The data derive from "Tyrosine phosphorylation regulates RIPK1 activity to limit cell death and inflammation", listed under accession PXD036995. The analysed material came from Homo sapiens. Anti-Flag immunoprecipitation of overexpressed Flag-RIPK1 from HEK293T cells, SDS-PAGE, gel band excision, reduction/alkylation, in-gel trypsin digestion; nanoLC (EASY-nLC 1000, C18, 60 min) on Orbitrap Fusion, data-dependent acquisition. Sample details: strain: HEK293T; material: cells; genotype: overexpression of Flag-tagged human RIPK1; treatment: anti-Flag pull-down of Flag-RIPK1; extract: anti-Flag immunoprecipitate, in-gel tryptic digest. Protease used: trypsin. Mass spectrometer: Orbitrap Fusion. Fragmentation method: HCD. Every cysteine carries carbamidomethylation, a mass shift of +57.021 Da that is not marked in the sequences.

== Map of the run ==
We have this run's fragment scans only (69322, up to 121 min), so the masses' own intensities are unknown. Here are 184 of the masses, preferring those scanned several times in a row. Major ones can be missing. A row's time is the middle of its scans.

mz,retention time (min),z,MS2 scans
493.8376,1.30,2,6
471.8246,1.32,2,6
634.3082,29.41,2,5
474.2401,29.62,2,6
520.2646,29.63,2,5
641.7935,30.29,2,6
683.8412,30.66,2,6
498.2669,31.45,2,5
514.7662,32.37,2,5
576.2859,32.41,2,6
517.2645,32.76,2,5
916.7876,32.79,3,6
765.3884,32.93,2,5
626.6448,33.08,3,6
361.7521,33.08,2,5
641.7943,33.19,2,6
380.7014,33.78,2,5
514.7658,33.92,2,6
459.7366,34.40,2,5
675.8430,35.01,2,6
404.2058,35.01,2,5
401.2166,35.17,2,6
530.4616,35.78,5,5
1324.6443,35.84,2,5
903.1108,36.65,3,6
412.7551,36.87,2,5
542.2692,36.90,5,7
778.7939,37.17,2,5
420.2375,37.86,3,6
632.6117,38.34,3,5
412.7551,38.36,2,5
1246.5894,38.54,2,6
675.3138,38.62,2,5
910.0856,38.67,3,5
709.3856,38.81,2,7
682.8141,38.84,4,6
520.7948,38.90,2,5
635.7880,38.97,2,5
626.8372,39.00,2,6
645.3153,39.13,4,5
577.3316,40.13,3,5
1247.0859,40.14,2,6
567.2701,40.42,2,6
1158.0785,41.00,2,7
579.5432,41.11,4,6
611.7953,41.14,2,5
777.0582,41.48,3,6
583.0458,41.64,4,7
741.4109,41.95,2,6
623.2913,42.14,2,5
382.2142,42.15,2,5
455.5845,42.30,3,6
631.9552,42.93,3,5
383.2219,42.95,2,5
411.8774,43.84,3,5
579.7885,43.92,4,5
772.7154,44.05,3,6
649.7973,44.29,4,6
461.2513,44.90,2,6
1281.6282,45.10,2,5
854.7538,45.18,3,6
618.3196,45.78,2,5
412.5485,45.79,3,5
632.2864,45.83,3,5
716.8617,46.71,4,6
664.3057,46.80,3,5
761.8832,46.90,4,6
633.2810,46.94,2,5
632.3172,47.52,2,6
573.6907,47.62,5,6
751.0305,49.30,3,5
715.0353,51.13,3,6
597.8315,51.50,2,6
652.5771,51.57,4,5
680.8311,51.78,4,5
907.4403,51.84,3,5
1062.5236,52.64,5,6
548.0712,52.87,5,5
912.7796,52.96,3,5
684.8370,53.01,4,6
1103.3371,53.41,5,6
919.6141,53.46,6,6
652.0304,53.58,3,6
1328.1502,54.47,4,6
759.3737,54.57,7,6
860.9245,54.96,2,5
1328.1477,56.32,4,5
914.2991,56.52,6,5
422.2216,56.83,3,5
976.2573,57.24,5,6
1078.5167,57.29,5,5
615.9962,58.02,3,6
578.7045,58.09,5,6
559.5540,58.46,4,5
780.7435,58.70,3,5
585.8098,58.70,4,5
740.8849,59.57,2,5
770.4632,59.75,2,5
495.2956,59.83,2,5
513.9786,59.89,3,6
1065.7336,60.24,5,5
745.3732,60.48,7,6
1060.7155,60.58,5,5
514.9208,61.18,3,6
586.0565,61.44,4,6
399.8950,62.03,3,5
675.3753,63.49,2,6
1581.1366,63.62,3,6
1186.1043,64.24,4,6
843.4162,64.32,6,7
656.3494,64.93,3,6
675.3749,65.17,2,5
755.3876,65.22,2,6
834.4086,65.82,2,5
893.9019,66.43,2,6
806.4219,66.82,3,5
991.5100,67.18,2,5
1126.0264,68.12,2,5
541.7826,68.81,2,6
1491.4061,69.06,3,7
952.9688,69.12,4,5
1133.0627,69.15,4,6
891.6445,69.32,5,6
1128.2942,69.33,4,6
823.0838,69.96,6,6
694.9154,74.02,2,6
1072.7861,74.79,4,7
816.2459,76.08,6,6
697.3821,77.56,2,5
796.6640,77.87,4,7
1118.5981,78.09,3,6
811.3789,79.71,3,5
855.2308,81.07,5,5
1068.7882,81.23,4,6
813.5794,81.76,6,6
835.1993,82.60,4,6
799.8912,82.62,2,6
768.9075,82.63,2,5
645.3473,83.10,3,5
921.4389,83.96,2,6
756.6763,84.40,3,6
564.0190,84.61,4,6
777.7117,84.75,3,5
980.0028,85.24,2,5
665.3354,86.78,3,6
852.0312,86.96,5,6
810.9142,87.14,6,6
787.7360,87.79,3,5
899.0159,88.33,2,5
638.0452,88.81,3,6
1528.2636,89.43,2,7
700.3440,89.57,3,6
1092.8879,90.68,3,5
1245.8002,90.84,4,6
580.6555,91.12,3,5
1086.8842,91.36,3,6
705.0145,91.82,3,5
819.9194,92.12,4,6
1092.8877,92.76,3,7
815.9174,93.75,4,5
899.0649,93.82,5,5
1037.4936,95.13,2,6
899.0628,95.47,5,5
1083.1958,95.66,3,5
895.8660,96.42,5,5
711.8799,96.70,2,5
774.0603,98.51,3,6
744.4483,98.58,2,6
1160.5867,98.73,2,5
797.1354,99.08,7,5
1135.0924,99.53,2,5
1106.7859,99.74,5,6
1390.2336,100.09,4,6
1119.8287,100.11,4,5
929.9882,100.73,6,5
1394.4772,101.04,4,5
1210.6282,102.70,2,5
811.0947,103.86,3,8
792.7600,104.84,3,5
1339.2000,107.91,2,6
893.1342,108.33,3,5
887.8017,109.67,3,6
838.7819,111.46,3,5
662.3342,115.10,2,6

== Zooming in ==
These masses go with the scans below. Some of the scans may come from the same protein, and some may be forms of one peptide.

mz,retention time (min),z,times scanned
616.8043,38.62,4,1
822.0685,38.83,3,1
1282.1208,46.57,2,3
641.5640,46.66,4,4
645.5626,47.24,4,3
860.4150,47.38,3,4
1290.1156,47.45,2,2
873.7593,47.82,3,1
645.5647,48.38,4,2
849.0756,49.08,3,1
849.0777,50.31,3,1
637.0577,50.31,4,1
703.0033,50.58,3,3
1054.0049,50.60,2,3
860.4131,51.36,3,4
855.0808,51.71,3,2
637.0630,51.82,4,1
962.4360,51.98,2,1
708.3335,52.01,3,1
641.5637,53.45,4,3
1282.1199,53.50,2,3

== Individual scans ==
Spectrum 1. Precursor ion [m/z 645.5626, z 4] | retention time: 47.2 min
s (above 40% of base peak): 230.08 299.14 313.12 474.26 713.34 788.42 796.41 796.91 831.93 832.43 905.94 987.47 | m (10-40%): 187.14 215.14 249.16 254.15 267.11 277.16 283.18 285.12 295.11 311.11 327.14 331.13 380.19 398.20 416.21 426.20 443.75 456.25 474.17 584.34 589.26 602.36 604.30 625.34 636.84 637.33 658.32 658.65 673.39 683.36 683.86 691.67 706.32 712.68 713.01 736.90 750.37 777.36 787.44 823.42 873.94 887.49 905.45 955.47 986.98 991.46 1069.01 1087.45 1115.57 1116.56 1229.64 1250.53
Hits:
1. NGGTLYYM[Oxidation]APEHLNDVN[Deamidated]AKPTEK: moderate, 65%
2. N[Deamidated]GGTLYYM[Oxidation]APEHLNDVNAKPTEK: very low, 20%
3. NGGTLYYM[Oxidation]APEHLN[Deamidated]DVNAKPTEK: very low, 10%
Same sequence; the site is what is uncertain.
From: Receptor-interacting serine/threonine-protein kinase 1 (RIPK1, Q13546)
Assignments (best match): 187.14 -> internal-TL-CO | 215.14 -> internal-TL | 230.08 -> internal-ND | 249.16 -> internal-LY-CO | 267.11 -> internal-EH | 277.16 -> internal-LY | 299.14 -> internal-YY-CO | 311.11 -> internal-YM[Oxidation] | 313.12 -> b4-NH3 | 327.14 -> internal-YY | 380.19 -> internal-EHL | 426.20 -> b5-NH3 | 456.25 -> y12+++ | 474.17 -> internal-YYM[Oxidation] | 474.26 -> y4 | 584.34 -> y5-H2O | 589.26 -> b6-NH3 | 602.36 -> y5 | 604.30 -> y16+++ | 658.65 -> y17+++ | 673.39 -> y6 | 683.86 -> y12++ | 706.32 -> internal-PEHLND | 713.01 -> y18+++ | 713.34 -> y18+++ iso1 | 788.42 -> y7 | 796.91 -> y14++ | 823.42 -> y15-H2O++ | 832.43 -> y15++ | 873.94 -> y16-CH4SO++ | 887.49 -> y8 | 905.94 -> y16++ | 955.47 -> y17-CH4SO++ | 987.47 -> y17++ | 1069.01 -> y18++ | 1116.56 -> y10 | 1229.64 -> y11

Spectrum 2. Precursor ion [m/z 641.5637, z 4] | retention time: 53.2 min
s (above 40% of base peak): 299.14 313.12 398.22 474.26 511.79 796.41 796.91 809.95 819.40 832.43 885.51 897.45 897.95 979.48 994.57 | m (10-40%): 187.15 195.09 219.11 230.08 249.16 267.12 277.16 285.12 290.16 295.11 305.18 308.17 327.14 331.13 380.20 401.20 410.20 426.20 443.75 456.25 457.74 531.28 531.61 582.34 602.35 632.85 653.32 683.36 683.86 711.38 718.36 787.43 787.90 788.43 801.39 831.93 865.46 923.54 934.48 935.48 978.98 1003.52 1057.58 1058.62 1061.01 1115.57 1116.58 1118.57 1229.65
Hits:
1. N[Deamidated]GGTLYYMAPEHLNDVNAKPTEK: high, 95%
From: Receptor-interacting serine/threonine-protein kinase 1 (RIPK1, Q13546)
Assignments: 230.08 -> b3 | 313.12 -> b4-H2O | 331.13 -> b4 | 380.20 -> internal-EHL | 426.20 -> b5-H2O | 443.75 -> y8++ | 456.25 -> y4-H2O | 474.26 -> y4 | 531.28 -> y14+++ | 531.61 -> y14+++ iso1 | 602.35 -> y5 | 683.36 -> y12++ | 787.43 -> y7 | 787.90 -> y14-NH3++ | 796.41 -> y14++ | 796.91 -> y14++ iso1 | 831.93 -> y15++ | 832.43 -> y15++ iso1 | 897.45 -> y16++ | 897.95 -> y16++ iso1 | 978.98 -> y17++ | 979.48 -> y17++ iso1 | 1115.57 -> y10

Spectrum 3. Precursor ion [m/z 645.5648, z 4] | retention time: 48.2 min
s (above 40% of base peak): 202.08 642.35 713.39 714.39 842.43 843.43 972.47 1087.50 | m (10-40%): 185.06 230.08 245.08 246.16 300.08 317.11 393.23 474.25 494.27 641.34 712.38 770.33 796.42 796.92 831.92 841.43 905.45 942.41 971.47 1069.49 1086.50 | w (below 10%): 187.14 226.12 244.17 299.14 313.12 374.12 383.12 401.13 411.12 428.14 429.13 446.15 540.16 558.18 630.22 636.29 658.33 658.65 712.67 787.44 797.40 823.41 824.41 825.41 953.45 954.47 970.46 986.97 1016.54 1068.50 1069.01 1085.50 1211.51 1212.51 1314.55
Compared with scan 2, the neutral mass is about 16.00 Da heavier. Shared peaks include scan 2's b3, y4, y7, y14++ and y15++. Shifted by that mass, divided by the ion's charge: that scan's y16++ to 905.45, y17++ to 986.97.
Hits:
1. N[Deamidated]GGTLYYM[Oxidation]APEHLNDVNAKPTEK: moderate, 70%
2. none of these: very low, 30%
From: Receptor-interacting serine/threonine-protein kinase 1 (RIPK1, Q13546), if the peptide is right
Assignments: 202.08 -> a3 | 230.08 -> b3 | 313.12 -> b4-H2O | 474.25 -> y4 | 712.67 -> y18+++ | 770.33 -> b7 | 787.44 -> y7 | 796.42 -> y14++ | 796.92 -> y14++ iso1 | 823.41 -> y15-NH3++ | 831.92 -> y15++ | 905.45 -> y16++ | 986.97 -> y17++ | 1068.50 -> y18++

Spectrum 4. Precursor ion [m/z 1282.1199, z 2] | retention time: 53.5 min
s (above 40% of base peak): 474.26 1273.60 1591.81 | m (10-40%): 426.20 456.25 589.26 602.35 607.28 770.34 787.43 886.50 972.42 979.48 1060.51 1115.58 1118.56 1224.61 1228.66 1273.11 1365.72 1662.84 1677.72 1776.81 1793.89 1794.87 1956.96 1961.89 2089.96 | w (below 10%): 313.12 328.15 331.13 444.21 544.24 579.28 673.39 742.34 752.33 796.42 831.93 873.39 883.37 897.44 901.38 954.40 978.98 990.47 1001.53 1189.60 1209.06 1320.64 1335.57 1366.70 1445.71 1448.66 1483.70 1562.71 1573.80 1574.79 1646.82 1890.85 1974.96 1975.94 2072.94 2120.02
Same neutral mass as scan 2, in a different charge state and at about the same time. Shared peaks include that scan's y4, y5, y7, y10, y14++, y15++, y16++ and y17++.
Hits:
1. N[Deamidated]GGTLYYMAPEHLNDVNAKPTEK: very high, 99%
From: Receptor-interacting serine/threonine-protein kinase 1 (RIPK1, Q13546)
Assignments: 313.12 -> b4-H2O | 328.15 -> internal-PTE | 331.13 -> b4 | 426.20 -> b5-H2O | 444.21 -> b5 | 456.25 -> y4-H2O | 474.26 -> y4 | 579.28 -> a6 | 589.26 -> b6-H2O | 602.35 -> y5 | 607.28 -> b6 | 673.39 -> y6 | 742.34 -> a7 | 752.33 -> b7-H2O | 770.34 -> b7 | 787.43 -> y7 | 796.42 -> y14++ | 831.93 -> y15++ | 873.39 -> a8 | 883.37 -> b8-H2O | 886.50 -> y8 | 897.44 -> y16++ | 901.38 -> b8 | 954.40 -> b9-H2O | 972.42 -> b9 | 978.98 -> y17++ | 979.48 -> y17++ iso1 | 1001.53 -> y9 | 1060.51 -> y18++ | 1115.58 -> y10 | 1209.06 -> b22++ | 1224.61 -> y22++ | 1228.66 -> y11 | 1273.11 -> p-H2O++ | 1273.60 -> p-NH3++ | 1335.57 -> b12 | 1365.72 -> y12 | 1448.66 -> b13 | 1562.71 -> b14 | 1573.80 -> y14-H2O | 1574.79 -> y14-NH3 | 1591.81 -> y14 | 1662.84 -> y15 | 1677.72 -> b15 | 1776.81 -> b16 | 1793.89 -> y16 | 1890.85 -> b17 | 1956.96 -> y17 | 1961.89 -> b18 | 2072.94 -> b19-NH3 | 2089.96 -> b19 | 2120.02 -> y18

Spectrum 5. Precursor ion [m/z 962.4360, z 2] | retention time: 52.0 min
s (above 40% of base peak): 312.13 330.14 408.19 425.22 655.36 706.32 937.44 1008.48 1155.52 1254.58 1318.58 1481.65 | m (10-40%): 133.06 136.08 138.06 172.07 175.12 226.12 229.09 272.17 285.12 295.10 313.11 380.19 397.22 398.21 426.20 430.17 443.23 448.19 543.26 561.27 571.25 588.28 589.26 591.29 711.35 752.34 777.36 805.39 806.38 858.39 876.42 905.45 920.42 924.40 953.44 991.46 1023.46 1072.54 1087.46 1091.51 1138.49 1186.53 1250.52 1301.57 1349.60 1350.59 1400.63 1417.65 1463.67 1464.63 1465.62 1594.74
Hits:
1. NGGTLYYM[Oxidation]APEHLNDVN: very high, 99%
From: Receptor-interacting serine/threonine-protein kinase 1 (RIPK1, Q13546)
Assignments: 133.06 -> y1 | 136.08 -> Y immonium | 172.07 -> b2 | 229.09 -> b3 | 312.13 -> b4-H2O | 313.11 -> b4-NH3 | 330.14 -> b4 | 380.19 -> internal-EHL | 425.22 -> b5-H2O | 426.20 -> b5-NH3 | 443.23 -> b5 | 588.28 -> b6-H2O | 589.26 -> b6-NH3 | 591.29 -> internal-PEHLN | 706.32 -> internal-PEHLND | 711.35 -> y6 | 920.42 -> y8-NH3 | 937.44 -> y8 | 953.44 -> p-H2O++ | 991.46 -> y9-NH3 | 1008.48 -> y9 | 1138.49 -> y10-NH3 | 1155.52 -> y10 | 1254.58 -> y11-CH4SO | 1301.57 -> y11-NH3 | 1318.58 -> y11 | 1350.59 -> b12 | 1417.65 -> y12-CH4SO | 1463.67 -> b13 | 1481.65 -> y12 | 1594.74 -> y13

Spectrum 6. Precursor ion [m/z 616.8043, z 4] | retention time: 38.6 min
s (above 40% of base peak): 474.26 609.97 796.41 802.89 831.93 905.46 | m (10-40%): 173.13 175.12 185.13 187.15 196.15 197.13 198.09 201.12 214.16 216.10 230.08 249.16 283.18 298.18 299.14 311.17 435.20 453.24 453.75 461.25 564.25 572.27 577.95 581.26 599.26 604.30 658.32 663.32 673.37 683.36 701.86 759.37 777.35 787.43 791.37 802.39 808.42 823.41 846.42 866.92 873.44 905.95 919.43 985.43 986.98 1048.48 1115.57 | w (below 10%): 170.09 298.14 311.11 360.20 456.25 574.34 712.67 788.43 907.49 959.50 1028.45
Against scan 4, this peptide measures about 99.04 Da lighter. Recurring here: scan 4's y4, y7, y10, y14++ and y15++.
Hits:
1. GGTLYYM[Oxidation]APEHLNDVNAKPTEK: high, 90%
From: Receptor-interacting serine/threonine-protein kinase 1 (RIPK1, Q13546)
Assignments: 198.09 -> b3-H2O | 216.10 -> b3 | 298.14 -> internal-APE | 311.17 -> b4-H2O | 435.20 -> internal-APEH | 456.25 -> y4-H2O | 474.26 -> y4 | 658.32 -> y17+++ | 683.36 -> y12++ | 712.67 -> y18+++ | 787.43 -> y7 | 796.41 -> y14++ | 823.41 -> y15-NH3++ | 831.93 -> y15++ | 873.44 -> y16-CH4SO++ | 905.46 -> y16++ | 986.98 -> y17++ | 1115.57 -> y10

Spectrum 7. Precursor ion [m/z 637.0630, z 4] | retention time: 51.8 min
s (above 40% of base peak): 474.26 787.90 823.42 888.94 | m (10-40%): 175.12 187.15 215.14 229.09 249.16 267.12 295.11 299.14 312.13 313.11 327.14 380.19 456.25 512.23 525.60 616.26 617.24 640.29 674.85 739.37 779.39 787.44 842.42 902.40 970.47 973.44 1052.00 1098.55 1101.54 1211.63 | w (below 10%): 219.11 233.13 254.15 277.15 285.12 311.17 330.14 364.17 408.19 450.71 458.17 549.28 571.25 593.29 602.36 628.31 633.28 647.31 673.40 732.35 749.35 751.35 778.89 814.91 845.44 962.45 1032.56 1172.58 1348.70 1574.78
Hits:
1. NGGTLYYMAPEHLN[Ammonia-loss]DVNAKPTEK: low, 60%
2. NGGTLYYMAPEHLNDVN[Ammonia-loss]AKPTEK: very low, 10%
3. none of these: very low, 30%
Same sequence; the site is what is uncertain.
From: Receptor-interacting serine/threonine-protein kinase 1 (RIPK1, Q13546), if the peptide is right
Assignments (best match): 187.15 -> internal-TL-CO | 215.14 -> internal-TL | 229.09 -> b3 | 249.16 -> internal-LY-CO | 277.15 -> internal-LY | 299.14 -> internal-YY-CO | 312.13 -> b4-H2O | 313.11 -> b4-NH3 | 327.14 -> internal-YY | 330.14 -> b4 | 364.17 -> internal-PEH | 380.19 -> internal-EHL | 456.25 -> y4-H2O | 474.26 -> y4 | 525.60 -> y14+++ | 549.28 -> y15+++ | 647.31 -> y17+++ | 674.85 -> y12++ | 739.37 -> y13++ | 751.35 -> b7-H2O | 778.89 -> y14-H2O++ | 779.39 -> y14-NH3++ | 787.44 -> y7 | 787.90 -> y14++ | 814.91 -> y15-NH3++ | 823.42 -> y15++ | 888.94 -> y16++ | 970.47 -> y17++ | 1052.00 -> y18++ | 1098.55 -> y10 | 1211.63 -> y11 | 1348.70 -> y12 | 1574.78 -> y14

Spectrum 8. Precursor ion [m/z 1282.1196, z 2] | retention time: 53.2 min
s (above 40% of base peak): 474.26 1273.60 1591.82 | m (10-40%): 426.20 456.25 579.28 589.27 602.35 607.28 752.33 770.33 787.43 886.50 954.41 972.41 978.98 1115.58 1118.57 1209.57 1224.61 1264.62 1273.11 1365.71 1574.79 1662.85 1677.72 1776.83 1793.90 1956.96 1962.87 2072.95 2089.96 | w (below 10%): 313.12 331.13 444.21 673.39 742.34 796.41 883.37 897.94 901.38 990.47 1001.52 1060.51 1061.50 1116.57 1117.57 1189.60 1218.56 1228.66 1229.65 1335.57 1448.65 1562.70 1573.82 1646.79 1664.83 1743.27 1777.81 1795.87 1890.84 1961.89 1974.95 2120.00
Same precursor as scan 4 and at about the same time. Recurring here: scan 4's y14++, y15, y16, y17, y17++, y18, y18++ and y22++.
Hits:
1. N[Deamidated]GGTLYYMAPEHLNDVNAKPTEK: very high, 99%
From: Receptor-interacting serine/threonine-protein kinase 1 (RIPK1, Q13546)
Assignments: 313.12 -> b4-H2O | 331.13 -> b4 | 426.20 -> b5-H2O | 444.21 -> b5 | 456.25 -> y4-H2O | 474.26 -> y4 | 579.28 -> a6 | 589.27 -> b6-H2O | 602.35 -> y5 | 607.28 -> b6 | 673.39 -> y6 | 742.34 -> a7 | 752.33 -> b7-H2O | 770.33 -> b7 | 787.43 -> y7 | 796.41 -> y14++ | 883.37 -> b8-H2O | 886.50 -> y8 | 901.38 -> b8 | 954.41 -> b9-H2O | 972.41 -> b9 | 978.98 -> y17++ | 1001.52 -> y9 | 1060.51 -> y18++ | 1115.58 -> y10 | 1224.61 -> y22++ | 1228.66 -> y11 | 1273.11 -> p-H2O++ | 1273.60 -> p-NH3++ | 1335.57 -> b12 | 1365.71 -> y12 | 1448.65 -> b13 | 1562.70 -> b14 | 1573.82 -> y14-H2O | 1574.79 -> y14-NH3 | 1591.82 -> y14 | 1662.85 -> y15 | 1677.72 -> b15 | 1776.83 -> y16-NH3 | 1793.90 -> y16 | 1890.84 -> b17 | 1956.96 -> y17 | 1961.89 -> b18 | 1962.87 -> b18 iso1 | 2072.95 -> b19-NH3 | 2089.96 -> b19 | 2120.00 -> y18

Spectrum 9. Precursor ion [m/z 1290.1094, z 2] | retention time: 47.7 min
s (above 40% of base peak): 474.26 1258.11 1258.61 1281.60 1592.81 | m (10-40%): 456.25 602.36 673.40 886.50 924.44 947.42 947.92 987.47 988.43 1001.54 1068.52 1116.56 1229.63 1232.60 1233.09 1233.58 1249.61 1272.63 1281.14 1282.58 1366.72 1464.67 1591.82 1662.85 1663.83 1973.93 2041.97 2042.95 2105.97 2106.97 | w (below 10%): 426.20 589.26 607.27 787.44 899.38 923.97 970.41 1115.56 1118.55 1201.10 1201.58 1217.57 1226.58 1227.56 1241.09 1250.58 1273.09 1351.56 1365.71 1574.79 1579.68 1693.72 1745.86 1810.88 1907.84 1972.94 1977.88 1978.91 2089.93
Against scan 2, the neutral mass is about 15.98 Da heavier. The peaks in common include that scan's y4, y5 and y7.
Hits:
1. NGGTLYYM[Oxidation]APEHLN[Deamidated]DVNAKPTEK: low, 60%
2. N[Deamidated]GGTLYYM[Oxidation]APEHLNDVNAKPTEK: very low, 25%
3. none of these: very low, 15%
Same sequence; the site is what is uncertain.
From: Receptor-interacting serine/threonine-protein kinase 1 (RIPK1, Q13546)
Assignments (best match): 426.20 -> b5-NH3 | 456.25 -> y4-H2O | 474.26 -> y4 | 589.26 -> b6-NH3 | 602.36 -> y5 | 673.40 -> y6 | 787.44 -> y7 | 886.50 -> y8 | 970.41 -> b9-NH3 | 987.47 -> y17++ | 1001.54 -> y9 | 1116.56 -> y10 | 1201.10 -> y22-CH4SO++ | 1229.63 -> y11 | 1233.09 -> y22++ | 1258.11 -> p-CH4SO++ | 1258.61 -> p-CH4SO++ iso1 | 1281.60 -> p-NH3++ | 1366.72 -> y12 | 1574.79 -> y14-H2O | 1592.81 -> y14 | 1663.83 -> y15 | 1693.72 -> b15 | 1810.88 -> y16 | 1973.93 -> y17 | 1977.88 -> b18 | 2041.97 -> b19-CH4SO | 2105.97 -> b19 | 2106.97 -> b19 iso1

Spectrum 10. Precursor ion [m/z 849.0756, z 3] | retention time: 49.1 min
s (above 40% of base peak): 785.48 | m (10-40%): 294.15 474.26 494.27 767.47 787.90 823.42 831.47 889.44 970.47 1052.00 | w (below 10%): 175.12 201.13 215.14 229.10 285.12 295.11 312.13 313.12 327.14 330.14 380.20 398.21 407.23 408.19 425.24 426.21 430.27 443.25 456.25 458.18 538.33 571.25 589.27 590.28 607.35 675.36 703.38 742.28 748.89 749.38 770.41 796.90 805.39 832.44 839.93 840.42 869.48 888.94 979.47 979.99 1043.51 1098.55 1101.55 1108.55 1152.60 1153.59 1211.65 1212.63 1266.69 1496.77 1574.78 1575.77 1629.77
Hits:
1. NGGTLYYMAPEHLNDVN[Ammonia-loss]AKPTEK: moderate, 70%
2. none of these: very low, 30%
From: Receptor-interacting serine/threonine-protein kinase 1 (RIPK1, Q13546), if the peptide is right
Assignments: 229.10 -> b3 | 312.13 -> b4-H2O | 313.12 -> b4-NH3 | 330.14 -> b4 | 380.20 -> internal-EHL | 426.21 -> b5-NH3 | 456.25 -> y4-H2O | 458.18 -> internal-YYM | 474.26 -> y4 | 589.27 -> b6-NH3 | 770.41 -> y7 | 787.90 -> y14++ | 823.42 -> y15++ | 869.48 -> y8 | 888.94 -> y16++ | 889.44 -> y16++ iso1 | 970.47 -> y17++ | 1052.00 -> y18++ | 1098.55 -> y10 | 1108.55 -> y19++ | 1211.65 -> y11 | 1574.78 -> y14

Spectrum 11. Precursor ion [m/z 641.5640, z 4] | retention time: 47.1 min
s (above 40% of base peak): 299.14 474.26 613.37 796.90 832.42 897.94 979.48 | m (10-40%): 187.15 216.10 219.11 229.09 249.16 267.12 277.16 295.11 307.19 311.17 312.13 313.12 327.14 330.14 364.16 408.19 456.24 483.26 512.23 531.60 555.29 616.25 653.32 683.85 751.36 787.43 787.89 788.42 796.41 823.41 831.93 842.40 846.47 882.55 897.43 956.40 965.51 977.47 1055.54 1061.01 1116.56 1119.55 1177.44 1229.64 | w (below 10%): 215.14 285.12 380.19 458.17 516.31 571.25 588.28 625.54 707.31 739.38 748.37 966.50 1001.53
Same neutral mass as scan 4, at another charge, but 6 min earlier. A modification may sit on another residue here, which would move the fragments between the two sites. Shared peaks include scan 4's y4, y7 and y9.
Hits:
1. NGGTLYYMAPEHLN[Deamidated]DVNAKPTEK: high, 85%
2. NGGTLYYMAPEHLNDVN[Deamidated]AKPTEK: very low, 10%
Same sequence; the site is what is uncertain.
From: Receptor-interacting serine/threonine-protein kinase 1 (RIPK1, Q13546)
Assignments (best match): 187.15 -> internal-TL-CO | 215.14 -> internal-TL | 216.10 -> internal-GGT | 229.09 -> b3 | 249.16 -> internal-LY-CO | 277.16 -> internal-LY | 299.14 -> internal-YY-CO | 312.13 -> b4-H2O | 313.12 -> b4-NH3 | 327.14 -> internal-YY | 330.14 -> b4 | 364.16 -> internal-PEH | 380.19 -> internal-EHL | 456.24 -> y12+++ | 474.26 -> y4 | 531.60 -> y14+++ | 555.29 -> y15+++ | 588.28 -> b6-H2O | 653.32 -> y17+++ | 683.85 -> y12++ | 739.38 -> y13-H2O++ | 748.37 -> y13++ | 787.43 -> y7 | 787.89 -> y14-H2O++ | 796.90 -> y14++ | 823.41 -> y15-H2O++ | 832.42 -> y15++ | 897.94 -> y16++ | 979.48 -> y17++ | 1001.53 -> y9 | 1061.01 -> y18++ | 1116.56 -> y10 | 1229.64 -> y11

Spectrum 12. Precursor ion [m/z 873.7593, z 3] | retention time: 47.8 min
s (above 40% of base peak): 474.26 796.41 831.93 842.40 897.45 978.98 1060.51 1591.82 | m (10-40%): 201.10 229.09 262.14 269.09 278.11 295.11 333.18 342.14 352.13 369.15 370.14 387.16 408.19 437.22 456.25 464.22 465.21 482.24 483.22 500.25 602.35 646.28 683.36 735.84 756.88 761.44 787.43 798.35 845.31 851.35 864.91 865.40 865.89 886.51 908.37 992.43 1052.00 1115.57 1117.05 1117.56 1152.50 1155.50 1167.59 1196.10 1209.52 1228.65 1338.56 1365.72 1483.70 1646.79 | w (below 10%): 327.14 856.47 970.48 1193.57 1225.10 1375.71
Hits: no confident match

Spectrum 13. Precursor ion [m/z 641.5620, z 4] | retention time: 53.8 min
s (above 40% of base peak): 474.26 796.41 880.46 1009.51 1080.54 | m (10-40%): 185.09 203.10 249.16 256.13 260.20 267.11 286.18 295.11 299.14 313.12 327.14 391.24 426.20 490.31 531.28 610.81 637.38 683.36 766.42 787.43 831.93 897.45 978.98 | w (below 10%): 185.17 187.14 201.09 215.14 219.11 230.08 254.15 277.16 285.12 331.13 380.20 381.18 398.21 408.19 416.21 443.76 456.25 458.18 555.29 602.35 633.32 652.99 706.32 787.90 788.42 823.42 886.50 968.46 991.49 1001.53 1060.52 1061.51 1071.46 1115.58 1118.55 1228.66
The same neutral mass as scan 8, at another charge. Recurring here: scan 8's y5, y7, y8, y9, y10, y11, y14++ and y17++.
Hits:
1. N[Deamidated]GGTLYYMAPEHLNDVNAKPTEK: high, 95%
From: Receptor-interacting serine/threonine-protein kinase 1 (RIPK1, Q13546)
Assignments: 230.08 -> b3 | 313.12 -> b4-H2O | 331.13 -> b4 | 380.20 -> internal-EHL | 426.20 -> b5-H2O | 443.76 -> y8++ | 456.25 -> y4-H2O | 458.18 -> internal-YYM | 474.26 -> y4 | 531.28 -> y14+++ | 602.35 -> y5 | 652.99 -> y17+++ | 683.36 -> y12++ | 706.32 -> internal-PEHLND | 787.43 -> y7 | 787.90 -> y14-NH3++ | 796.41 -> y14++ | 823.42 -> y15-NH3++ | 831.93 -> y15++ | 886.50 -> y8 | 897.45 -> y16++ | 978.98 -> y17++ | 1001.53 -> y9 | 1115.58 -> y10 | 1228.66 -> y11

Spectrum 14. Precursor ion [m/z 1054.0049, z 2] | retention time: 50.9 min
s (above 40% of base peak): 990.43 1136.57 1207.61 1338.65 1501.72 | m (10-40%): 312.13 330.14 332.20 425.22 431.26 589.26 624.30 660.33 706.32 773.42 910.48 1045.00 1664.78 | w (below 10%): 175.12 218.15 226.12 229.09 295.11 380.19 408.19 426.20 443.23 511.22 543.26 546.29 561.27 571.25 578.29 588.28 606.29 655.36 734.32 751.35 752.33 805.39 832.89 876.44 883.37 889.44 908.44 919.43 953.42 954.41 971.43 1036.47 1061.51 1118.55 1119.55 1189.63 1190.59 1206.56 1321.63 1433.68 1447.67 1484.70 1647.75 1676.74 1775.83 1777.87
Against scan 5, this peptide measures about 183.14 Da heavier. Shared peaks include scan 5's b3, b4 and b5. Moved by the same mass: that scan's y10 to 1338.65 (y12 here), y11 to 1501.72 (y13 here), y12 to 1664.78 (y14 here), y13 to 1777.87 (y15 here).
Hits:
1. NGGTLYYMAPEHLNDVNAK: very high, 99%
From: Receptor-interacting serine/threonine-protein kinase 1 (RIPK1, Q13546)
Assignments: 218.15 -> y2 | 229.09 -> b3 | 312.13 -> b4-H2O | 330.14 -> b4 | 332.20 -> y3 | 380.19 -> internal-EHL | 425.22 -> b5-H2O | 426.20 -> b5-NH3 | 431.26 -> y4 | 443.23 -> b5 | 546.29 -> y5 | 578.29 -> a6 | 588.28 -> b6-H2O | 589.26 -> b6-NH3 | 606.29 -> b6 | 660.33 -> y6 | 706.32 -> internal-PEHLND | 751.35 -> y13++ | 752.33 -> b7-NH3 | 773.42 -> y7 | 832.89 -> y14++ | 883.37 -> b8-NH3 | 889.44 -> y15++ | 910.48 -> y8 | 953.42 -> b9-H2O | 954.41 -> b9-NH3 | 971.43 -> b9 | 1045.00 -> p-H2O++ | 1118.55 -> y10-H2O | 1119.55 -> y10-NH3 | 1136.57 -> y10 | 1190.59 -> y11-NH3 | 1207.61 -> y11 | 1321.63 -> y12-NH3 | 1338.65 -> y12 | 1447.67 -> b13 | 1484.70 -> y13-NH3 | 1501.72 -> y13 | 1647.75 -> y14-NH3 | 1664.78 -> y14 | 1676.74 -> b15 | 1775.83 -> b16 | 1777.87 -> y15

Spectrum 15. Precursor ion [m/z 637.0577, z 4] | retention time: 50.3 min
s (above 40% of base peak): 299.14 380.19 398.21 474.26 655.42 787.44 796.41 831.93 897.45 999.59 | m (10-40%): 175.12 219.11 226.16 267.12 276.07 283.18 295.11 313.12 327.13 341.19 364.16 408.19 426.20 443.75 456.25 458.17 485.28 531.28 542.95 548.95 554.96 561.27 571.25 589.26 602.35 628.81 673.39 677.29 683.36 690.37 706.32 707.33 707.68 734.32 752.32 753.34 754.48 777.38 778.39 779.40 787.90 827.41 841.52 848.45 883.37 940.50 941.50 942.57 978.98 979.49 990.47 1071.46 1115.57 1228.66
Relative to scan 13, the neutral mass is about 18.02 Da lighter. Recurring here: that scan's y10, y11, y12++, y14++, y14+++, y15++, y16++ and y17++. Moved by the same mass: scan 13's b4 to 313.12.
Hits:
1. N[Ammonia-loss]GGTLYYMAPEHLNDVNAKPTEK: moderate, 70%
2. none of these: very low, 30%
From: Receptor-interacting serine/threonine-protein kinase 1 (RIPK1, Q13546), if the peptide is right
Assignments: 226.16 -> internal-KP | 267.12 -> internal-YM-CO | 295.11 -> internal-YM | 299.14 -> internal-YY-CO | 313.12 -> b4 | 327.13 -> internal-YY | 364.16 -> internal-PEH | 380.19 -> internal-EHL | 398.21 -> a5 | 408.19 -> b5-H2O | 426.20 -> b5 | 443.75 -> y8++ | 456.25 -> y4-H2O | 458.17 -> internal-YYM | 474.26 -> y4 | 531.28 -> y14+++ | 554.96 -> y15+++ | 561.27 -> a6 | 571.25 -> b6-H2O | 589.26 -> b6 | 602.35 -> y5 | 673.39 -> y6 | 683.36 -> y12++ | 706.32 -> internal-PEHLND | 734.32 -> b7-H2O | 752.32 -> b7 | 787.44 -> y7 | 787.90 -> y14-NH3++ | 796.41 -> y14++ | 831.93 -> y15++ | 883.37 -> b8 | 897.45 -> y16++ | 978.98 -> y17++ | 979.49 -> y17++ iso1 | 1115.57 -> y10 | 1228.66 -> y11

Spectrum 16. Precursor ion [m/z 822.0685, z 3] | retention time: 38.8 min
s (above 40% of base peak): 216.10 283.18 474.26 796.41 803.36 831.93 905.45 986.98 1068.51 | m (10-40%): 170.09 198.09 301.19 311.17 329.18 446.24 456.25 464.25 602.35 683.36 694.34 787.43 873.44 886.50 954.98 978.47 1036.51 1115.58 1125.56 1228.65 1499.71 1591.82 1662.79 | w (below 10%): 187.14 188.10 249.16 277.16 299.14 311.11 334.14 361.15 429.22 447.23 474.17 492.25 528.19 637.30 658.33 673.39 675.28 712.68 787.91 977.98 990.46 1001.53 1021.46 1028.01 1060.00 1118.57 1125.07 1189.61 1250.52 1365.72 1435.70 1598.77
The same neutral mass as scan 6, in a different charge state and at about the same time. The peaks in common include scan 6's y4, y7, y10, y12++, y14++, y15++, y16++ and y17++.
Hits:
1. GGTLYYM[Oxidation]APEHLNDVNAKPTEK: very high, 99%
From: Receptor-interacting serine/threonine-protein kinase 1 (RIPK1, Q13546)
Assignments: 188.10 -> a3 | 198.09 -> b3-H2O | 216.10 -> b3 | 249.16 -> internal-LY-CO | 277.16 -> internal-LY | 301.19 -> a4 | 311.17 -> b4-H2O | 329.18 -> b4 | 456.25 -> y4-H2O | 464.25 -> a5 | 474.17 -> internal-YYM[Oxidation] | 474.26 -> y4 | 492.25 -> b5 | 602.35 -> y5 | 637.30 -> b6-H2O | 673.39 -> y6 | 683.36 -> y12++ | 787.43 -> y7 | 796.41 -> y14++ | 831.93 -> y15++ | 873.44 -> y16-CH4SO++ | 886.50 -> y8 | 905.45 -> y16++ | 954.98 -> y17-CH4SO++ | 977.98 -> y17-H2O++ | 978.47 -> y17-NH3++ | 986.98 -> y17++ | 1001.53 -> y9 | 1036.51 -> y18-CH4SO++ | 1060.00 -> y18-NH3++ | 1068.51 -> y18++ | 1115.58 -> y10 | 1228.65 -> y11 | 1365.72 -> y12 | 1591.82 -> y14

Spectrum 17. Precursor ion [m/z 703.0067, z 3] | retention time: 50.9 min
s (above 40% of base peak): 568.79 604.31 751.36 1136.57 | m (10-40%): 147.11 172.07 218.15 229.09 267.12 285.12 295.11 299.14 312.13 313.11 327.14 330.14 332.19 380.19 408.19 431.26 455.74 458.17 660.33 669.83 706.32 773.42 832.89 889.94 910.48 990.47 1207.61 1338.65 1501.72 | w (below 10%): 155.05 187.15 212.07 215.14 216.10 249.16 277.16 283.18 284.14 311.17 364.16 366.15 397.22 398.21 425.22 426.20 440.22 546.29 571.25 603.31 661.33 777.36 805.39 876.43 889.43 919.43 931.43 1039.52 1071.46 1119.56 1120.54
The same neutral mass as scan 14, at another charge and at about the same time. Shared peaks include scan 14's y8, y10, y11, y12, y13, y13++, y14++ and y15++.
Hits:
1. NGGTLYYMAPEHLNDVNAK: very high, 99%
From: Receptor-interacting serine/threonine-protein kinase 1 (RIPK1, Q13546)
Assignments: 147.11 -> y1 | 155.05 -> b2-NH3 | 172.07 -> b2 | 187.15 -> internal-TL-CO | 212.07 -> b3-NH3 | 215.14 -> internal-TL | 216.10 -> internal-GGT | 218.15 -> y2 | 229.09 -> b3 | 249.16 -> internal-LY-CO | 277.16 -> internal-LY | 299.14 -> internal-YY-CO | 312.13 -> b4-H2O | 313.11 -> b4-NH3 | 327.14 -> internal-YY | 330.14 -> b4 | 332.19 -> y3 | 364.16 -> internal-PEH | 366.15 -> internal-YMA | 380.19 -> internal-EHL | 425.22 -> b5-H2O | 426.20 -> b5-NH3 | 431.26 -> y4 | 440.22 -> internal-LYY | 455.74 -> y8++ | 458.17 -> internal-YYM | 546.29 -> y5 | 568.79 -> y10++ | 604.31 -> y11++ | 660.33 -> y6 | 669.83 -> y12++ | 706.32 -> internal-PEHLND | 751.36 -> y13++ | 773.42 -> y7 | 832.89 -> y14++ | 889.43 -> y15++ | 889.94 -> y15++ iso1 | 910.48 -> y8 | 1039.52 -> y9 | 1136.57 -> y10 | 1207.61 -> y11 | 1338.65 -> y12 | 1501.72 -> y13

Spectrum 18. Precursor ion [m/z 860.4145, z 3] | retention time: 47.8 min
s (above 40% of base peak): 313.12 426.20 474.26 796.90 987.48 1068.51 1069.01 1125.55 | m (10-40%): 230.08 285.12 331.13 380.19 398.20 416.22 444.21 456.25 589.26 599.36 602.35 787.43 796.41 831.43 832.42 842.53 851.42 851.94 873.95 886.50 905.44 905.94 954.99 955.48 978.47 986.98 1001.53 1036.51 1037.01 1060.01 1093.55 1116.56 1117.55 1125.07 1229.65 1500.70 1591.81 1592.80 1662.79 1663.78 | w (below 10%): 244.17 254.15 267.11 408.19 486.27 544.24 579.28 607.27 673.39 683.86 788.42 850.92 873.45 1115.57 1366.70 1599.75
Against scan 11, the neutral mass is about 15.99 Da heavier. Shared peaks include scan 11's y4, y7 and y9.
Hits:
1. N[Deamidated]GGTLYYM[Oxidation]APEHLNDVNAKPTEK: very high, 99%
From: Receptor-interacting serine/threonine-protein kinase 1 (RIPK1, Q13546)
Assignments: 230.08 -> b3 | 313.12 -> b4-H2O | 331.13 -> b4 | 380.19 -> internal-EHL | 416.22 -> a5 | 426.20 -> b5-H2O | 444.21 -> b5 | 456.25 -> y4-H2O | 474.26 -> y4 | 579.28 -> a6 | 589.26 -> b6-H2O | 602.35 -> y5 | 607.27 -> b6 | 673.39 -> y6 | 787.43 -> y7 | 796.41 -> y14++ | 796.90 -> y14++ iso1 | 873.45 -> y16-CH4SO++ | 873.95 -> y16-CH4SO++ iso1 | 886.50 -> y8 | 905.44 -> y16++ | 905.94 -> y16++ iso1 | 954.99 -> y17-CH4SO++ | 978.47 -> y17-NH3++ | 986.98 -> y17++ | 987.48 -> y17++ iso1 | 1001.53 -> y9 | 1036.51 -> y18-CH4SO++ | 1037.01 -> y18-CH4SO++ iso1 | 1060.01 -> y18-NH3++ | 1068.51 -> y18++ | 1069.01 -> y18++ iso1 | 1115.57 -> y10 | 1591.81 -> y14

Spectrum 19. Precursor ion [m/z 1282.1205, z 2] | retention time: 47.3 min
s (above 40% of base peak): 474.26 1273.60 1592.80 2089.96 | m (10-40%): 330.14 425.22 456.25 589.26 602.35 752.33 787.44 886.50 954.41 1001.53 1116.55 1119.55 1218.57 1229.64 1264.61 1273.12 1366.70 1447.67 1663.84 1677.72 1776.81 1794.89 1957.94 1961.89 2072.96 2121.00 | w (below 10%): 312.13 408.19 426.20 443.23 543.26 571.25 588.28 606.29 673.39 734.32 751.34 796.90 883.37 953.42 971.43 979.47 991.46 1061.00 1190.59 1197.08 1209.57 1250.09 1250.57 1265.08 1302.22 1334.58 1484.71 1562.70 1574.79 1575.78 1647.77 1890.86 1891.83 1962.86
Same neutral mass as scan 11, at another charge and at about the same time. Shared peaks include that scan's y4, y7, y9, y10, y11, y14++, y17++ and y18++.
Hits:
1. NGGTLYYMAPEHLN[Deamidated]DVNAKPTEK: very high, 99%
From: Receptor-interacting serine/threonine-protein kinase 1 (RIPK1, Q13546)
Assignments: 312.13 -> b4-H2O | 330.14 -> b4 | 425.22 -> b5-H2O | 426.20 -> b5-NH3 | 443.23 -> b5 | 456.25 -> y4-H2O | 474.26 -> y4 | 588.28 -> b6-H2O | 589.26 -> b6-NH3 | 602.35 -> y5 | 606.29 -> b6 | 673.39 -> y6 | 751.34 -> b7-H2O | 752.33 -> b7-NH3 | 787.44 -> y7 | 796.90 -> y14++ | 883.37 -> b8-NH3 | 886.50 -> y8 | 953.42 -> b9-H2O | 954.41 -> b9-NH3 | 971.43 -> b9 | 979.47 -> y17++ | 1001.53 -> y9 | 1061.00 -> y18++ | 1116.55 -> y10 | 1229.64 -> y11 | 1273.12 -> p-H2O++ | 1273.60 -> p-NH3++ | 1334.58 -> b12 | 1366.70 -> y12 | 1447.67 -> b13 | 1562.70 -> b14 | 1574.79 -> y14-H2O | 1575.78 -> y14-NH3 | 1592.80 -> y14 | 1663.84 -> y15 | 1677.72 -> b15 | 1776.81 -> b16 | 1794.89 -> y16 | 1890.86 -> b17 | 1957.94 -> y17 | 1961.89 -> b18 | 2072.96 -> b19-NH3 | 2089.96 -> b19 | 2121.00 -> y18

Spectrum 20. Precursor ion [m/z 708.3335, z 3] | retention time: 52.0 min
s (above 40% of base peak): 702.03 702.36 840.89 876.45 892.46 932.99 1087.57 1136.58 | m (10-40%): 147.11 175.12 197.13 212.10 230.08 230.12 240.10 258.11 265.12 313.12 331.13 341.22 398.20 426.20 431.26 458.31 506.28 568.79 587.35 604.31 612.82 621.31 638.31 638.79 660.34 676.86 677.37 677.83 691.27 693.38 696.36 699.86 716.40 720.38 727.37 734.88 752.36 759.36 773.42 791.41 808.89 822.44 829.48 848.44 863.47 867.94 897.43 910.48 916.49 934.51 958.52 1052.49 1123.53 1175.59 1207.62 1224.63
Relative to scan 17, the neutral mass is about 15.98 Da heavier. Recurring here: scan 17's y4, y6, y7, y8, y10, y10++, y11 and y11++. Shifted by that mass, divided by the ion's charge: scan 17's y12++ to 677.83, y13++ to 759.36, y14++ to 840.89, y15++ to 897.43.
Hits:
1. NGGTLYYM[Oxidation]APEHLNDVNAK: very high, 99%
From: Receptor-interacting serine/threonine-protein kinase 1 (RIPK1, Q13546)
Assignments: 147.11 -> y1 | 313.12 -> b4-NH3 | 426.20 -> b5-NH3 | 431.26 -> y4 | 568.79 -> y10++ | 604.31 -> y11++ | 660.34 -> y6 | 677.83 -> y12++ | 727.37 -> y13-CH4SO++ | 759.36 -> y13++ | 773.42 -> y7 | 808.89 -> y14-CH4SO++ | 840.89 -> y14++ | 892.46 -> y8-H2O | 897.43 -> y15++ | 910.48 -> y8 | 1136.58 -> y10 | 1207.62 -> y11

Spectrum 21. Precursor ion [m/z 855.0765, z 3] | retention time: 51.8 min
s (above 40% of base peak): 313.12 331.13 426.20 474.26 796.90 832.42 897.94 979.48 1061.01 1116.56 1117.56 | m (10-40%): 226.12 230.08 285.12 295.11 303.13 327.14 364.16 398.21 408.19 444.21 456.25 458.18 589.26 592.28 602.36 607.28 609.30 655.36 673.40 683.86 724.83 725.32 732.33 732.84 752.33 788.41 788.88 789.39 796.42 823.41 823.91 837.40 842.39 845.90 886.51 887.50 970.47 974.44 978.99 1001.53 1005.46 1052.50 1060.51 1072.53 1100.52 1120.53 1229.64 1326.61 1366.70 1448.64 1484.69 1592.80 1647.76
The same neutral mass as scan 13, in a different charge state, but 2 min earlier. A modification may sit on another residue here, which would move the fragments between the two sites. Shared peaks include that scan's y4, y5, y8 and y9.
Hits:
1. NGGTLYYMAPEHLN[Deamidated]DVNAKPTEK: moderate, 70%
2. NGGTLYYMAPEHLNDVN[Deamidated]AKPTEK: very low, 30%
Same sequence; the site is what is uncertain.
From: Receptor-interacting serine/threonine-protein kinase 1 (RIPK1, Q13546)
Assignments (best match): 313.12 -> b4-NH3 | 327.14 -> internal-YY | 364.16 -> internal-PEH | 426.20 -> b5-NH3 | 456.25 -> y4-H2O | 458.18 -> internal-YYM | 474.26 -> y4 | 589.26 -> b6-NH3 | 592.28 -> internal-PEHLN[Deamidated] | 602.36 -> y5 | 673.40 -> y6 | 683.86 -> y12++ | 752.33 -> b7-NH3 | 796.90 -> y14++ | 823.41 -> y15-H2O++ | 823.91 -> y15-NH3++ | 832.42 -> y15++ | 886.51 -> y8 | 897.94 -> y16++ | 970.47 -> y17-H2O++ | 979.48 -> y17++ | 1001.53 -> y9 | 1052.50 -> y18-NH3++ | 1061.01 -> y18++ | 1116.56 -> y10 | 1117.56 -> y19++ | 1229.64 -> y11 | 1366.70 -> y12 | 1592.80 -> y14

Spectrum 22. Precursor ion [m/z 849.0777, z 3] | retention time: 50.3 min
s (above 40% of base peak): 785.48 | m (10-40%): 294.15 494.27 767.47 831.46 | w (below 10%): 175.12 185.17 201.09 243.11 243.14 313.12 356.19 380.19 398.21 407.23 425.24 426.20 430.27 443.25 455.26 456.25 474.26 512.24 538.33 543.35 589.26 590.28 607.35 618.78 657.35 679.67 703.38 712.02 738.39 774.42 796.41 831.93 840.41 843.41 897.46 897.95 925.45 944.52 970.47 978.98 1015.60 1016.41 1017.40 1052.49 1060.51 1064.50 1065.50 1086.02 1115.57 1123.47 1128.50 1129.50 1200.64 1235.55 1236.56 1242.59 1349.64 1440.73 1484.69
Hits:
1. N[Ammonia-loss]GGTLYYMAPEHLNDVNAKPTEK: very low, 35%
2. none of these: moderate, 65%
From: Receptor-interacting serine/threonine-protein kinase 1 (RIPK1, Q13546), if the peptide is right
Assignments: 313.12 -> b4 | 398.21 -> a5 | 426.20 -> b5 | 456.25 -> y4-H2O | 474.26 -> y4 | 589.26 -> b6 | 796.41 -> y14++ | 831.93 -> y15++ | 843.41 -> p-NH3+++ | 970.47 -> y17-NH3++ | 978.98 -> y17++ | 1060.51 -> y18++ | 1115.57 -> y10

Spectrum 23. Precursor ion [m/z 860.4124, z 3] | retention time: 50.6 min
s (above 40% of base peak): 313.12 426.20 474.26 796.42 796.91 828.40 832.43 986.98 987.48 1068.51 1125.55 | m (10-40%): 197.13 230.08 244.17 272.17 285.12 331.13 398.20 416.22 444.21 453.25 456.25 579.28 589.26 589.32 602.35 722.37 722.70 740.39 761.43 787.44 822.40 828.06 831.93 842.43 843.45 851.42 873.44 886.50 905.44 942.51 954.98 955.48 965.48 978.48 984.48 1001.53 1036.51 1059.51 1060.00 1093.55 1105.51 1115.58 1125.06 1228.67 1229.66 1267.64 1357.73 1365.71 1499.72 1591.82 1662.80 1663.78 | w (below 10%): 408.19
Same precursor as scan 18, but 3 min later. Shared peaks include that scan's y8, y9, y10, y14, y14++, y16++, y17++ and y18++.
Hits:
1. N[Deamidated]GGTLYYM[Oxidation]APEHLNDVNAKPTEK: very high, 98%
From: Receptor-interacting serine/threonine-protein kinase 1 (RIPK1, Q13546)
Assignments: 230.08 -> b3 | 313.12 -> b4-H2O | 331.13 -> b4 | 416.22 -> a5 | 426.20 -> b5-H2O | 444.21 -> b5 | 456.25 -> y4-H2O | 474.26 -> y4 | 589.26 -> b6-H2O | 602.35 -> y5 | 787.44 -> y7 | 796.42 -> y14++ | 831.93 -> y15++ | 832.43 -> y15++ iso1 | 886.50 -> y8 | 905.44 -> y16++ | 954.98 -> y17-CH4SO++ | 955.48 -> y17-CH4SO++ iso1 | 978.48 -> y17-NH3++ | 986.98 -> y17++ | 987.48 -> y17++ iso1 | 1001.53 -> y9 | 1036.51 -> y18-CH4SO++ | 1059.51 -> y18-H2O++ | 1060.00 -> y18-NH3++ | 1068.51 -> y18++ | 1115.58 -> y10 | 1125.06 -> y19++ | 1125.55 -> y19++ iso1 | 1228.67 -> y11 | 1365.71 -> y12 | 1591.82 -> y14

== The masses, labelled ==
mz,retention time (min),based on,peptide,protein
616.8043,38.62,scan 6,GGTLYYM[Oxidation]APEHLNDVNAKPTEK,RIPK1
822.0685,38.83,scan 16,GGTLYYM[Oxidation]APEHLNDVNAKPTEK,RIPK1
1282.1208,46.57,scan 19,NGGTLYYMAPEHLN[Deamidated]DVNAKPTEK,RIPK1
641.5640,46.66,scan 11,NGGTLYYMAPEHLN[Deamidated]DVNAKPTEK (site uncertain),RIPK1
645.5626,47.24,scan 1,NGGTLYYM[Oxidation]APEHLNDVN[Deamidated]AKPTEK (site uncertain),RIPK1
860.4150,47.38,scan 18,N[Deamidated]GGTLYYM[Oxidation]APEHLNDVNAKPTEK,RIPK1
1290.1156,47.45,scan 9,NGGTLYYM[Oxidation]APEHLN[Deamidated]DVNAKPTEK (site uncertain),RIPK1
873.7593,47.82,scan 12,unassigned,-
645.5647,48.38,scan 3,N[Deamidated]GGTLYYM[Oxidation]APEHLNDVNAKPTEK (uncertain),"RIPK1, if the peptide is right"
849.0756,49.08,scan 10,NGGTLYYMAPEHLNDVN[Ammonia-loss]AKPTEK (uncertain),"RIPK1, if the peptide is right"
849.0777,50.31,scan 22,N[Ammonia-loss]GGTLYYMAPEHLNDVNAKPTEK (only a guess),"RIPK1, if the peptide is right"
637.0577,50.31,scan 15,N[Ammonia-loss]GGTLYYMAPEHLNDVNAKPTEK (uncertain),"RIPK1, if the peptide is right"
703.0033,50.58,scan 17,NGGTLYYMAPEHLNDVNAK,RIPK1
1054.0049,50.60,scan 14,NGGTLYYMAPEHLNDVNAK,RIPK1
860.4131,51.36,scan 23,N[Deamidated]GGTLYYM[Oxidation]APEHLNDVNAKPTEK,RIPK1
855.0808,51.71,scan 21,NGGTLYYMAPEHLN[Deamidated]DVNAKPTEK (site uncertain),RIPK1
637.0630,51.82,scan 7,NGGTLYYMAPEHLN[Ammonia-loss]DVNAKPTEK (uncertain),"RIPK1, if the peptide is right"
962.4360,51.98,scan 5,NGGTLYYM[Oxidation]APEHLNDVN,RIPK1
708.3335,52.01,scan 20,NGGTLYYM[Oxidation]APEHLNDVNAK,RIPK1
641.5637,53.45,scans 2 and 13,N[Deamidated]GGTLYYMAPEHLNDVNAKPTEK,RIPK1
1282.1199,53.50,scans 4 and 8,N[Deamidated]GGTLYYMAPEHLNDVNAKPTEK,RIPK1

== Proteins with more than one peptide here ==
- Scans 1, 2, 4, 5, 6, 8, 9, 11, 13, 14, 16, 17, 18, 19, 20, 21 and 23: 4 peptides of Receptor-interacting serine/threonine-protein kinase 1 (RIPK1, Q13546). These scans cover residues 186-208 of its 671 residues. Scans 3, 7, 10, 15 and 22 may belong here too.